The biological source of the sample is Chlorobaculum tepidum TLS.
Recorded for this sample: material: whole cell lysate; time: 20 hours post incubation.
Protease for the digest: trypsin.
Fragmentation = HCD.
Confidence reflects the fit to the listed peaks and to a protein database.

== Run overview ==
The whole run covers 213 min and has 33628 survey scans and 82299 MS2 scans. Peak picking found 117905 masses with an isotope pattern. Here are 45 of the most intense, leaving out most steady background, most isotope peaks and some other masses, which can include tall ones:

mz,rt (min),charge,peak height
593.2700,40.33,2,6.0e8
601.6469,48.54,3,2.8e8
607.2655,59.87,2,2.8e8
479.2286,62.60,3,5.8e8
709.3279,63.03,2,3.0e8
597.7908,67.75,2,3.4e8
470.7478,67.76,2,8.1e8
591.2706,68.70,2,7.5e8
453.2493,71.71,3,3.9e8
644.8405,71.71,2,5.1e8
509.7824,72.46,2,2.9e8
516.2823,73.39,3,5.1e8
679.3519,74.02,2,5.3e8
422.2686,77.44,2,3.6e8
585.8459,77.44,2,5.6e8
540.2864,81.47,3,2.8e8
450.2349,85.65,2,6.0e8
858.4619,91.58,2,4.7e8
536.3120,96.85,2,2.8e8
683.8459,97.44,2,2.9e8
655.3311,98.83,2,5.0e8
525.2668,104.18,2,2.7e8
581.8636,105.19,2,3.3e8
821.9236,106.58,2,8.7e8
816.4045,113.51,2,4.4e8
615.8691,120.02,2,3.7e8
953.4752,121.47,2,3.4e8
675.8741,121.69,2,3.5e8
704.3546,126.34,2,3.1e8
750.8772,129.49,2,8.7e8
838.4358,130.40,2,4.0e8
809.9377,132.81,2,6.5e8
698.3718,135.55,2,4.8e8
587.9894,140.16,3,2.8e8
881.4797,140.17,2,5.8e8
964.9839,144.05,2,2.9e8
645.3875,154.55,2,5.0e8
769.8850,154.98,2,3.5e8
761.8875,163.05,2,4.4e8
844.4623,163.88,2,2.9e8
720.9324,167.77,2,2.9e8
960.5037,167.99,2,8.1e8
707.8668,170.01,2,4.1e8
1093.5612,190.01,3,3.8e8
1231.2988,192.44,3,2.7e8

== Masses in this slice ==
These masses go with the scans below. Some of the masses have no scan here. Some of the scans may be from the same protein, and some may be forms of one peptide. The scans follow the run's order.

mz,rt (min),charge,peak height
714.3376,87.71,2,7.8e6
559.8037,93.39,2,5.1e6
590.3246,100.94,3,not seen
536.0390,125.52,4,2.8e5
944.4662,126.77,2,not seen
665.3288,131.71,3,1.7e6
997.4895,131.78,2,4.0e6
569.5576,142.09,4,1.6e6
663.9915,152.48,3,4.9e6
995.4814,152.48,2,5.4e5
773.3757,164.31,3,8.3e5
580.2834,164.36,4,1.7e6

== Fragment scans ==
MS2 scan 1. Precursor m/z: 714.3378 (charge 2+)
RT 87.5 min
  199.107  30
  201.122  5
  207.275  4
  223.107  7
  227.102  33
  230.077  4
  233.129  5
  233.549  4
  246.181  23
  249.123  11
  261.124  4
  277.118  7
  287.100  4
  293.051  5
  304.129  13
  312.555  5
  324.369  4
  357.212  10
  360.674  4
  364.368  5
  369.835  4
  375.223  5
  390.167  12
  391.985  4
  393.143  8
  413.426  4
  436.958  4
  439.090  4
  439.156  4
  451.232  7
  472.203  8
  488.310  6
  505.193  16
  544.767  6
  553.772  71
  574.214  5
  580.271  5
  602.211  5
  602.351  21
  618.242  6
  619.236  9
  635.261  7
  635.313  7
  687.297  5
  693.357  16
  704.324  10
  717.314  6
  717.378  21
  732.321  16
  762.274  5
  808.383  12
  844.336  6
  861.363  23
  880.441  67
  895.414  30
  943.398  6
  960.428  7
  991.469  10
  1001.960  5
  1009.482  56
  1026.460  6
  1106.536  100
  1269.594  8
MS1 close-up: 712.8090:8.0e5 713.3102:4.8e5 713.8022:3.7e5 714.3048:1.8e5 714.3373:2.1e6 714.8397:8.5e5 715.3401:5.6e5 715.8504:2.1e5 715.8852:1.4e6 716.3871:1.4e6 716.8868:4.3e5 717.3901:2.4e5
Assignment: ASYPEYDNLEVK (secure)
From: prolyl oligopeptidase (CT1301, Q8KCV9)
Fragment annotation:
  199.107  30 int(PE-CO)
  201.122  5 ?
  207.275  4 ?
  223.107  7 ?
  227.102  33 int(PE)
  230.077  4 int(DN)
  233.129  5 int(YP-CO)
  233.549  4 ?
  246.181  23 y2
  249.123  11 ?
  261.124  4 int(YP)
  277.118  7 ?
  287.100  4 ?
  293.051  5 ?
  304.129  13 b3-H2O
  312.555  5 ?
  324.369  4 ?
  357.212  10 y3-H2O
  360.674  4 ?
  364.368  5 ?
  369.835  4 ?
  375.223  5 y3
  390.167  12 int(YPE)
  391.985  4 ?
  393.143  8 int(YDN)
  413.426  4 ?
  436.958  4 ?
  439.090  4 ?
  439.156  4 ?
  451.232  7 ?
  472.203  8 int(DNLE)
  488.310  6 y4
  505.193  16 int(PEYD)
  544.767  6 y9-H2O 2+
  553.772  71 y9 2+
  574.214  5 ?
  580.271  5 ?
  602.211  5 ?
  602.351  21 y5
  618.242  6 ?
  619.236  9 int(PEYDN)
  635.261  7 ?
  635.313  7 ?
  687.297  5 ?
  693.357  16 ?
  704.324  10 ?
  717.314  6 ?
  717.378  21 y6
  732.321  16 int(PEYDNL)
  762.274  5 ?
  808.383  12 ?
  844.336  6 ?
  861.363  23 ?
  880.441  67 y7
  895.414  30 ?
  943.398  6 ?
  960.428  7 ?
  991.469  10 y8-H2O
  1001.960  5 ?
  1009.482  56 y8
  1026.460  6 ?
  1106.536  100 y9
  1269.594  8 y10
Probable co-eluting peptide: GNDNMSDLEFER (2+), giving 287.100 [b3] | 451.232 [y3] | 580.271 [y4] | 693.357 [y5] | 808.383 [y6] | 895.414 [y7] | 1026.460 [y8]

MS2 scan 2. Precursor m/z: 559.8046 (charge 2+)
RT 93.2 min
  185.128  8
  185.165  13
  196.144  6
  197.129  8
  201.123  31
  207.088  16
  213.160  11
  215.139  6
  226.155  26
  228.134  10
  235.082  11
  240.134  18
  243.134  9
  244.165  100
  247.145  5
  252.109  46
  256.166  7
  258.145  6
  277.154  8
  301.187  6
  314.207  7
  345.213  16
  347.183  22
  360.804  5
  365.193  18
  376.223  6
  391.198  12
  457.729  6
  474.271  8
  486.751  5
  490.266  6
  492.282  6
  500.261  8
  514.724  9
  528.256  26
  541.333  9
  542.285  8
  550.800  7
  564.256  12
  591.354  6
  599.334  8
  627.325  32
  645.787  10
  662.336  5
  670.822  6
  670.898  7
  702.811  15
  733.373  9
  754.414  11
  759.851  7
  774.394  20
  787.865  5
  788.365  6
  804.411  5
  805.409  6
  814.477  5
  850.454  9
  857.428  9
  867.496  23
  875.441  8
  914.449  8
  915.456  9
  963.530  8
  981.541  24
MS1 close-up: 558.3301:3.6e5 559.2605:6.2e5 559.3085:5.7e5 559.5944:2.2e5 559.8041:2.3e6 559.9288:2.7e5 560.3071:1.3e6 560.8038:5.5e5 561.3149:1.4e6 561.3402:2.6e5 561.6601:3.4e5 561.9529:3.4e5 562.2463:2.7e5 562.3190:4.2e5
Assignment: HNLYVFTPK (secure)
From: prolyl oligopeptidase (CT1301, Q8KCV9)
Fragment annotation:
  185.128  8 ?
  185.165  13 ?
  196.144  6 ?
  197.129  8 ?
  201.123  31 ?
  207.088  16 ?
  213.160  11 ?
  215.139  6 ?
  226.155  26 y2-H2O
  228.134  10 int(NL)
  235.082  11 b2-NH3
  240.134  18 ?
  243.134  9 ?
  244.165  100 y2
  247.145  5 int(VF)
  252.109  46 b2
  256.166  7 ?
  258.145  6 ?
  277.154  8 int(LY)
  301.187  6 ?
  314.207  7 ?
  345.213  16 y3
  347.183  22 b3-H2O
  360.804  5 ?
  365.193  18 b3
  376.223  6 int(LYV)
  391.198  12 int(NLY)
  457.729  6 ?
  474.271  8 y4-H2O
  486.751  5 b8 2+
  490.266  6 int(NLYV)
  492.282  6 y4
  500.261  8 a4
  514.724  9 ?
  528.256  26 b4
  541.333  9 ?
  542.285  8 ?
  550.800  7 parent-H2O 2+
  564.256  12 ?
  591.354  6 y5
  599.334  8 a5
  627.325  32 b5
  645.787  10 ?
  662.336  5 ?
  670.822  6 ?
  670.898  7 ?
  702.811  15 ?
  733.373  9 ?
  754.414  11 y6
  759.851  7 ?
  774.394  20 b6
  787.865  5 ?
  788.365  6 ?
  804.411  5 ?
  805.409  6 ?
  814.477  5 ?
  850.454  9 ?
  857.428  9 b7-H2O
  867.496  23 y7
  875.441  8 b7
  914.449  8 ?
  915.456  9 ?
  963.530  8 y8-H2O
  981.541  24 y8

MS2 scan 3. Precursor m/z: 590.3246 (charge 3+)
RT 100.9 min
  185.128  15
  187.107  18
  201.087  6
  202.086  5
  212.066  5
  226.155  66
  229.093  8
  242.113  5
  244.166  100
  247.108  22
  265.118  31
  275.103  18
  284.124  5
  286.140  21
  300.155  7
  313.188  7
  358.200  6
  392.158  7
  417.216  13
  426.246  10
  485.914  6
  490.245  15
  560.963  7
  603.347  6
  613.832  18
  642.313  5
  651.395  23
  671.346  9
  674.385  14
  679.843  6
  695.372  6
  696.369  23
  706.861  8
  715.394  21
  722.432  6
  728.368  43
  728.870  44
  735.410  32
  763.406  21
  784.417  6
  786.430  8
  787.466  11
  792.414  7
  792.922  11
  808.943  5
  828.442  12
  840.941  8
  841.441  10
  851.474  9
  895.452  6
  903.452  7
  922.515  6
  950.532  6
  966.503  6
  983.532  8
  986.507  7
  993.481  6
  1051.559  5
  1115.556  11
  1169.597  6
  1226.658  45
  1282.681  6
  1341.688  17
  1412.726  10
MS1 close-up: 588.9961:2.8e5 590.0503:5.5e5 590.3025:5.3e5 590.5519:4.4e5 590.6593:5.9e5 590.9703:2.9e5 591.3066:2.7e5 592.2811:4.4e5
Assignment: IADPYRPLENLKDPK (probable)
From: prolyl oligopeptidase (CT1301, Q8KCV9)
Fragment annotation:
  185.128  15 b2
  187.107  18 ?
  201.087  6 ?
  202.086  5 ?
  212.066  5 ?
  226.155  66 y2-H2O
  229.093  8 ?
  242.113  5 ?
  244.166  100 y2
  247.108  22 ?
  265.118  31 ?
  275.103  18 ?
  284.124  5 int(ADP)
  286.140  21 ?
  300.155  7 b3
  313.188  7 ?
  358.200  6 ?
  392.158  7 ?
  417.216  13 ?
  426.246  10 ?
  485.914  6 ?
  490.245  15 ?
  560.963  7 ?
  603.347  6 ?
  613.832  18 ?
  642.313  5 ?
  651.395  23 ?
  671.346  9 ?
  674.385  14 ?
  679.843  6 ?
  695.372  6 ?
  696.369  23 ?
  706.861  8 ?
  715.394  21 ?
  722.432  6 ?
  728.368  43 ?
  728.870  44 ?
  735.410  32 y12 2+
  763.406  21 b13 2+
  784.417  6 y13-NH3 2+
  786.430  8 ?
  787.466  11 ?
  792.414  7 ?
  792.922  11 y13 2+
  808.943  5 ?
  828.442  12 y14 2+
  840.941  8 ?
  841.441  10 ?
  851.474  9 ?
  895.452  6 ?
  903.452  7 ?
  922.515  6 ?
  950.532  6 ?
  966.503  6 ?
  983.532  8 ?
  986.507  7 ?
  993.481  6 ?
  1051.559  5 ?
  1115.556  11 ?
  1169.597  6 b10
  1226.658  45 ?
  1282.681  6 b11
  1341.688  17 ?
  1412.726  10 ?
Probable co-eluting peptide: NNYLAVSLER (2+), giving 229.093 [b2] | 392.158 [b3] | 603.347 [y5] | 674.385 [y6] | 787.466 [y7] | 950.532 [y8]

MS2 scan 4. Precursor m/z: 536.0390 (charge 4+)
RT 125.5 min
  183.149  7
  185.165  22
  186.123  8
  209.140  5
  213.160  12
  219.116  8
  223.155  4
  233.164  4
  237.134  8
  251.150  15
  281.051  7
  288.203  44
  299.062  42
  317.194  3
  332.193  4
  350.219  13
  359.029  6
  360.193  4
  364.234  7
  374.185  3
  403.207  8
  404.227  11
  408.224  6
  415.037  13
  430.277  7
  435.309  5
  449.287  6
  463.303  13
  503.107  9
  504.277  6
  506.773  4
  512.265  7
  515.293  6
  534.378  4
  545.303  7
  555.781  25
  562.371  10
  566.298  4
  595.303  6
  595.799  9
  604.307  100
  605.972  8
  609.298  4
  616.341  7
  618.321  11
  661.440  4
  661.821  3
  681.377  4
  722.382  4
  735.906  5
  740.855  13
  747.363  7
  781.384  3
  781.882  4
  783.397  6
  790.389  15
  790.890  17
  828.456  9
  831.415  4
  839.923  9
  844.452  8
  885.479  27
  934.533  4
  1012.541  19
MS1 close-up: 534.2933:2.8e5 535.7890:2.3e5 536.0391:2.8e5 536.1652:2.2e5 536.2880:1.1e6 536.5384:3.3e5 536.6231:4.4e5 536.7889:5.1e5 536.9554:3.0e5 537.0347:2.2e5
Assignment: VLLHVVGTDPSTDREIFSR (secure)
From: prolyl oligopeptidase (CT1301, Q8KCV9)
Fragment annotation:
  183.149  7 ?
  185.165  22 a2
  186.123  8 ?
  209.140  5 int(HV-CO)
  213.160  12 b2
  219.116  8 ?
  223.155  4 int(LH-CO)
  233.164  4 ?
  237.134  8 int(HV)
  251.150  15 int(LH)
  281.051  7 ?
  288.203  44 ?
  299.062  42 ?
  317.194  3 ?
  332.193  4 ?
  350.219  13 int(LHV)
  359.029  6 ?
  360.193  4 ?
  364.234  7 int(LLH)
  374.185  3 ?
  403.207  8 y10 3+
  404.227  11 y6 2+
  408.224  6 ?
  415.037  13 ?
  430.277  7 ?
  435.309  5 a4
  449.287  6 int(LHVV)
  463.303  13 b4
  503.107  9 ?
  504.277  6 ?
  506.773  4 ?
  512.265  7 y8 2+
  515.293  6 ?
  534.378  4 a5
  545.303  7 ?
  555.781  25 y9 2+
  562.371  10 b5
  566.298  4 ?
  595.303  6 y10-H2O 2+
  595.799  9 y10-NH3 2+
  604.307  100 y10 2+
  605.972  8 y16 3+
  609.298  4 ?
  616.341  7 ?
  618.321  11 ?
  661.440  4 b6
  661.821  3 y11 2+
  681.377  4 ?
  722.382  4 ?
  735.906  5 ?
  740.855  13 y13 2+
  747.363  7 ?
  781.384  3 y14-H2O 2+
  781.882  4 y14-NH3 2+
  783.397  6 ?
  790.389  15 y14 2+
  790.890  17 y14 2+ iso1
  828.456  9 ?
  831.415  4 y15-NH3 2+
  839.923  9 y15 2+
  844.452  8 ?
  885.479  27 ?
  934.533  4 b9
  1012.541  19 ?
Probable co-eluting peptide: M(ox)VLVHPADIADIAAR (3+), giving 317.194 [y3] | 360.193 [b3] | 430.277 [y4] | 545.303 [y5] | 616.341 [y6] | 844.452 [y8] | 1012.541 [y10]

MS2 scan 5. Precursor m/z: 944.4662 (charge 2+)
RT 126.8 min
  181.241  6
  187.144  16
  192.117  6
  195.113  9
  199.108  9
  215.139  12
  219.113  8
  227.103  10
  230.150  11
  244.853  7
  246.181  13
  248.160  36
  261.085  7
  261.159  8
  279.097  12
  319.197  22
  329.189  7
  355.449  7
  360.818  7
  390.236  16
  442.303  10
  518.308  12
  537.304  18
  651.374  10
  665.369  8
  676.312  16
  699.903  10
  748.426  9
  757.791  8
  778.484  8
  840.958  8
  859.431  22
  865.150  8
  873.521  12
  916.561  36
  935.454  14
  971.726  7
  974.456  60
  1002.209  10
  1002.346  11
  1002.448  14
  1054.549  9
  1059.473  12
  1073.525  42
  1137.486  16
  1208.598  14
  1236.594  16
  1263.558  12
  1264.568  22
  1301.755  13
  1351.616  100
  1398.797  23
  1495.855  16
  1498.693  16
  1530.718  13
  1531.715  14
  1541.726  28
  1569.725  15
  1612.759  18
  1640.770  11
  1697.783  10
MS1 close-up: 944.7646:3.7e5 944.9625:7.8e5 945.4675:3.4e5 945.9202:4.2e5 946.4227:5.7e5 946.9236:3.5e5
Assignment: TLFRPEDDVYDFAATK (probable)
From: prolyl oligopeptidase (CT1301, Q8KCV9)
Fragment annotation:
  181.241  6 ?
  187.144  16 a2
  192.117  6 ?
  195.113  9 ?
  199.108  9 int(PE-CO)
  215.139  12 b2
  219.113  8 int(FA)
  227.103  10 int(PE)
  230.150  11 y2-H2O
  244.853  7 ?
  246.181  13 ?
  248.160  36 y2
  261.085  7 ?
  261.159  8 int(LF)
  279.097  12 int(YD)
  319.197  22 y3
  329.189  7 ?
  355.449  7 ?
  360.818  7 ?
  390.236  16 y4
  442.303  10 ?
  518.308  12 b4
  537.304  18 y5
  651.374  10 ?
  665.369  8 ?
  676.312  16 b11 2+
  699.903  10 ?
  748.426  9 ?
  757.791  8 ?
  778.484  8 ?
  840.958  8 ?
  859.431  22 b7
  865.150  8 ?
  873.521  12 ?
  916.561  36 ?
  935.454  14 parent-H2O 2+
  971.726  7 ?
  974.456  60 b8
  1002.209  10 ?
  1002.346  11 ?
  1002.448  14 ?
  1054.549  9 ?
  1059.473  12 ?
  1073.525  42 b9
  1137.486  16 ?
  1208.598  14 a10
  1236.594  16 b10
  1263.558  12 ?
  1264.568  22 ?
  1301.755  13 ?
  1351.616  100 b11
  1398.797  23 ?
  1495.855  16 ?
  1498.693  16 b12
  1530.718  13 ?
  1531.715  14 ?
  1541.726  28 a13
  1569.725  15 b13
  1612.759  18 a14
  1640.770  11 b14
  1697.783  10 ?
Probable co-eluting peptide: VAVSPGIGFGTYGDEYVR (2+), giving 1002.448 [y8] | 1059.473 [y9] | 1263.558 [y11] | 1530.718 [y14]

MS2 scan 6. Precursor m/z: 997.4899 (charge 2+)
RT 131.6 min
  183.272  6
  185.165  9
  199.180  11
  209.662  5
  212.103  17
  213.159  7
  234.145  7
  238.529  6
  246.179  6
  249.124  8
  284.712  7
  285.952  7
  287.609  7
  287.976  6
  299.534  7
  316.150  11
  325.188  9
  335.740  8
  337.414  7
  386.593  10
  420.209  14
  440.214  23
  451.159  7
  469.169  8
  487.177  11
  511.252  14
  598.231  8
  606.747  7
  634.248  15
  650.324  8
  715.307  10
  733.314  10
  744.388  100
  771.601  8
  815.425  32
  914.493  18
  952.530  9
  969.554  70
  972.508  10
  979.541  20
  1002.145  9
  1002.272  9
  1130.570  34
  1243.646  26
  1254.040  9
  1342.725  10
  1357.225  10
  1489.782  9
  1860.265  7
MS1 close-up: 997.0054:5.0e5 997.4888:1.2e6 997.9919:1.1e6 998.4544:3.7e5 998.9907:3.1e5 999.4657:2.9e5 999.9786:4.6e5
Assignment: DGSGSTFVISEVAPNIDASK (probable)
From: prolyl oligopeptidase (CT1301, Q8KCV9)
Fragment annotation:
  183.272  6 ?
  185.165  9 int(VI-CO)
  199.180  11 ?
  209.662  5 ?
  212.103  17 int(PN)
  213.159  7 int(VI)
  234.145  7 y2
  238.529  6 ?
  246.179  6 ?
  249.124  8 int(TF)
  284.712  7 ?
  285.952  7 ?
  287.609  7 ?
  287.976  6 ?
  299.534  7 ?
  316.150  11 int(SEV)
  325.188  9 int(PNI)
  335.740  8 ?
  337.414  7 ?
  386.593  10 ?
  420.209  14 y4
  440.214  23 int(PNID)
  451.159  7 ?
  469.169  8 ?
  487.177  11 b6-H2O
  511.252  14 int(PNIDA)
  598.231  8 ?
  606.747  7 ?
  634.248  15 b7-H2O
  650.324  8 ?
  715.307  10 ?
  733.314  10 b8-H2O
  744.388  100 y7
  771.601  8 ?
  815.425  32 y8
  914.493  18 y9
  952.530  9 ?
  969.554  70 ?
  972.508  10 ?
  979.541  20 ?
  1002.145  9 ?
  1002.272  9 ?
  1130.570  34 y11
  1243.646  26 y12
  1254.040  9 ?
  1342.725  10 y13
  1357.225  10 ?
  1489.782  9 y14
  1860.265  7 ?

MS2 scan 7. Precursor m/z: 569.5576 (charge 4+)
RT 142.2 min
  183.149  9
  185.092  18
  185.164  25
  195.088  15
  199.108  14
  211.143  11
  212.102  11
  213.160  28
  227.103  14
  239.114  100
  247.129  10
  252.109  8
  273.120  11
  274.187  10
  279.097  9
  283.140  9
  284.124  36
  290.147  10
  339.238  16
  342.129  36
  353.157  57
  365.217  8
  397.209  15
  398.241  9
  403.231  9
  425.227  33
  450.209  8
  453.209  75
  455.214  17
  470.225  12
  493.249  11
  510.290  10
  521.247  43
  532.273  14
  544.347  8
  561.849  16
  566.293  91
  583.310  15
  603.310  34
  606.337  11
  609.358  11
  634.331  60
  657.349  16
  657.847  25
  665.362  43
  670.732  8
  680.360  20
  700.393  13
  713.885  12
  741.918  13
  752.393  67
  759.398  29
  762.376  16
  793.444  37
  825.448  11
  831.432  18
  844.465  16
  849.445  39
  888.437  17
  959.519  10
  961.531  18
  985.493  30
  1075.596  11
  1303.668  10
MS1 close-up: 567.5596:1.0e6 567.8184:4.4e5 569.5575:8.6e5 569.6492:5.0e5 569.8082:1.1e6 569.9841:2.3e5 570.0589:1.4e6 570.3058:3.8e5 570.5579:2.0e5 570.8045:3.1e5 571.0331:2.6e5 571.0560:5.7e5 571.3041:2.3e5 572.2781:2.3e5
Assignment: THNPALPIKPEDIPSVIYDR (secure)
From: prolyl oligopeptidase (CT1301, Q8KCV9)
Fragment annotation:
  183.149  9 int(LP-CO)
  185.092  18 int(PS)
  185.164  25 int(VI-CO)
  195.088  15 ?
  199.108  14 int(PE-CO)
  211.143  11 int(LP)
  212.102  11 int(NP)
  213.160  28 int(VI)
  227.103  14 int(PE)
  239.114  100 b2
  247.129  10 ?
  252.109  8 int(HN)
  273.120  11 y2-NH3
  274.187  10 ?
  279.097  9 int(YD)
  283.140  9 int(NPA)
  284.124  36 ?
  290.147  10 y2
  339.238  16 int(PIK)
  342.129  36 int(PED)
  353.157  57 b3
  365.217  8 ?
  397.209  15 ?
  398.241  9 ?
  403.231  9 ?
  425.227  33 y7 2+
  450.209  8 b4
  453.209  75 y3
  455.214  17 int(PEDI)
  470.225  12 int(KPED)
  493.249  11 a5
  510.290  10 ?
  521.247  43 b5
  532.273  14 ?
  544.347  8 ?
  561.849  16 ?
  566.293  91 y4
  583.310  15 ?
  603.310  34 ?
  606.337  11 a6
  609.358  11 ?
  634.331  60 b6
  657.349  16 b12 2+
  657.847  25 b12 2+ iso1
  665.362  43 y5
  670.732  8 ?
  680.360  20 int(PIKPED)
  700.393  13 ?
  713.885  12 b13 2+
  741.918  13 ?
  752.393  67 y6
  759.398  29 ?
  762.376  16 ?
  793.444  37 ?
  825.448  11 ?
  831.432  18 y7-H2O
  844.465  16 b8
  849.445  39 y7
  888.437  17 ?
  959.519  10 ?
  961.531  18 ?
  985.493  30 ?
  1075.596  11 ?
  1303.668  10 ?

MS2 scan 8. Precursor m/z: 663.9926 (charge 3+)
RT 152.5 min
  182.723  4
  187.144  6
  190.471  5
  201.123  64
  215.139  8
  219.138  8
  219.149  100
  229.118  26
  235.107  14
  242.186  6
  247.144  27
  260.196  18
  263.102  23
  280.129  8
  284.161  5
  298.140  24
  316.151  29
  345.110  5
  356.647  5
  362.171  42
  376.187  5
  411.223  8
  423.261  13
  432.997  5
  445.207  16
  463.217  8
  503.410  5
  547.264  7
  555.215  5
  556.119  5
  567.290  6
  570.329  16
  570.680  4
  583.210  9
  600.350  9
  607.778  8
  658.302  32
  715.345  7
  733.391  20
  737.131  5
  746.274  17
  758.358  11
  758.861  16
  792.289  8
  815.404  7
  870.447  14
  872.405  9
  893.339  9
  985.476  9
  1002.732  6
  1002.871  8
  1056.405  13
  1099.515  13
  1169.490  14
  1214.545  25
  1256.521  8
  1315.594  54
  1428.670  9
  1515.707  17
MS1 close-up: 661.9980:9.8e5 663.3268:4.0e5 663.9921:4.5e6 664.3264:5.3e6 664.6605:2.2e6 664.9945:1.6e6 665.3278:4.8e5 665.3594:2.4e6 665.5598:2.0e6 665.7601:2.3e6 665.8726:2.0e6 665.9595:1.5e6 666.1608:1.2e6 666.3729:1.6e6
Assignment: VFDLSITDNDHYFYLK (secure)
From: prolyl oligopeptidase (CT1301, Q8KCV9)
Fragment annotation:
  182.723  4 ?
  187.144  6 int(IT-CO)
  190.471  5 ?
  201.123  64 int(LS)
  215.139  8 int(IT)
  219.138  8 ?
  219.149  100 a2
  229.118  26 int(DL)
  235.107  14 int(FD-CO)
  242.186  6 y2-H2O
  247.144  27 b2
  260.196  18 y2
  263.102  23 int(FD)
  280.129  8 ?
  284.161  5 ?
  298.140  24 int(DLS-H2O)
  316.151  29 int(DLS)
  345.110  5 ?
  356.647  5 ?
  362.171  42 b3
  376.187  5 int(FDL)
  411.223  8 ?
  423.261  13 y3
  432.997  5 ?
  445.207  16 ?
  463.217  8 int(FDLS)
  503.410  5 ?
  547.264  7 ?
  555.215  5 ?
  556.119  5 ?
  567.290  6 ?
  570.329  16 y4
  570.680  4 ?
  583.210  9 ?
  600.350  9 ?
  607.778  8 y9 2+
  658.302  32 y10 2+
  715.345  7 ?
  733.391  20 y5
  737.131  5 ?
  746.274  17 ?
  758.358  11 y12 2+
  758.861  16 y12 2+ iso1
  792.289  8 ?
  815.404  7 ?
  870.447  14 y6
  872.405  9 y14 2+
  893.339  9 ?
  985.476  9 y7
  1002.732  6 ?
  1002.871  8 ?
  1056.405  13 ?
  1099.515  13 y8
  1169.490  14 ?
  1214.545  25 y9
  1256.521  8 ?
  1315.594  54 y10
  1428.670  9 y11
  1515.707  17 y12

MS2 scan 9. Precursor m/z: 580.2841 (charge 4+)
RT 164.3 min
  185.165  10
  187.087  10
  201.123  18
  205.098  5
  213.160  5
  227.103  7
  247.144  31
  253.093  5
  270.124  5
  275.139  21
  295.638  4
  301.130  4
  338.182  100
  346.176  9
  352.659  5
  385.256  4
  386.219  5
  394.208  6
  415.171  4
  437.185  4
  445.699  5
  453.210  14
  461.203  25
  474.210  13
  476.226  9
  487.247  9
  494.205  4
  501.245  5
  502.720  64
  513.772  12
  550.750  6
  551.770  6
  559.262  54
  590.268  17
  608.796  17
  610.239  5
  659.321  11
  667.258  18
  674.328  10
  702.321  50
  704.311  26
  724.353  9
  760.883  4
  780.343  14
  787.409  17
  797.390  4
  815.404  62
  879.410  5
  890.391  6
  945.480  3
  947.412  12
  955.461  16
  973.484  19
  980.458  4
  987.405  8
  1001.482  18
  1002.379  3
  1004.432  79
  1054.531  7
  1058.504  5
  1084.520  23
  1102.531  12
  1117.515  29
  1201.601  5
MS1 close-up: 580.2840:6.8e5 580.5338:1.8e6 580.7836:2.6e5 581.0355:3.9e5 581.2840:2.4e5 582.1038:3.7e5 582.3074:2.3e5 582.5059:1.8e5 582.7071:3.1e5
Assignment: GFDRPELWTVIGGWNHDYR (secure)
From: prolyl oligopeptidase (CT1301, Q8KCV9)
Fragment annotation:
  185.165  10 int(VI-CO)
  187.087  10 b2-H2O
  201.123  18 int(TV)
  205.098  5 b2
  213.160  5 int(VI)
  227.103  7 int(PE)
  247.144  31 ?
  253.093  5 int(HD)
  270.124  5 ?
  275.139  21 ?
  295.638  4 y4 2+
  301.130  4 int(WN)
  338.182  100 y2
  346.176  9 ?
  352.659  5 y5 2+
  385.256  4 ?
  386.219  5 ?
  394.208  6 ?
  415.171  4 int(GGWN)
  437.185  4 y6-NH3 2+
  445.699  5 y6 2+
  453.210  14 y3
  461.203  25 ?
  474.210  13 y7 2+
  476.226  9 b4
  487.247  9 ?
  494.205  4 y8-NH3 2+
  501.245  5 b8 2+
  502.720  64 y8 2+
  513.772  12 ?
  550.750  6 y9-NH3 2+
  551.770  6 b9 2+
  559.262  54 y9 2+
  590.268  17 y4
  608.796  17 y10 2+
  610.239  5 ?
  659.321  11 y11 2+
  667.258  18 ?
  674.328  10 a6
  702.321  50 b6
  704.311  26 y5
  724.353  9 ?
  760.883  4 ?
  780.343  14 ?
  787.409  17 a7
  797.390  4 b7-H2O
  815.404  62 b7
  879.410  5 ?
  890.391  6 y6
  945.480  3 ?
  947.412  12 y7
  955.461  16 ?
  973.484  19 a8
  980.458  4 ?
  987.405  8 y8-NH3
  1001.482  18 b8
  1002.379  3 ?
  1004.432  79 y8
  1054.531  7 ?
  1058.504  5 ?
  1084.520  23 b9-H2O
  1102.531  12 b9
  1117.515  29 y9
  1201.601  5 b10

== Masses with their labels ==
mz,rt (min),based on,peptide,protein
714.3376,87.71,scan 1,ASYPEYDNLEVK,prolyl oligopeptidase (Q8KCV9)
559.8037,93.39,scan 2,HNLYVFTPK,prolyl oligopeptidase (Q8KCV9)
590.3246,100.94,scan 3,IADPYRPLENLKDPK,prolyl oligopeptidase (Q8KCV9)
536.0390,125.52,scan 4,VLLHVVGTDPSTDREIFSR,prolyl oligopeptidase (Q8KCV9)
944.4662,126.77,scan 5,TLFRPEDDVYDFAATK,prolyl oligopeptidase (Q8KCV9)
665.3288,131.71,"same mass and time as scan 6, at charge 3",DGSGSTFVISEVAPNIDASK,prolyl oligopeptidase (Q8KCV9)
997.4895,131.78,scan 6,DGSGSTFVISEVAPNIDASK,prolyl oligopeptidase (Q8KCV9)
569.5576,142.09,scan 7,THNPALPIKPEDIPSVIYDR,prolyl oligopeptidase (Q8KCV9)
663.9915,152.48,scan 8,VFDLSITDNDHYFYLK,prolyl oligopeptidase (Q8KCV9)
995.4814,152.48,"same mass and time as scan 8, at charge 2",VFDLSITDNDHYFYLK,prolyl oligopeptidase (Q8KCV9)
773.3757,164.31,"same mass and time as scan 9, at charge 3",GFDRPELWTVIGGWNHDYR,prolyl oligopeptidase (Q8KCV9)
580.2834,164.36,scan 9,GFDRPELWTVIGGWNHDYR,prolyl oligopeptidase (Q8KCV9)

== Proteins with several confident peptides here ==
- Scans 1, 2, 3, 4, 5, 6, 7, 8 and 9: 9 peptides of prolyl oligopeptidase (CT1301, Q8KCV9). These scans cover residues 17-31, 71-86, 117-136, 204-242, 277-301, 384-402 and 422-433 of its 695 residues.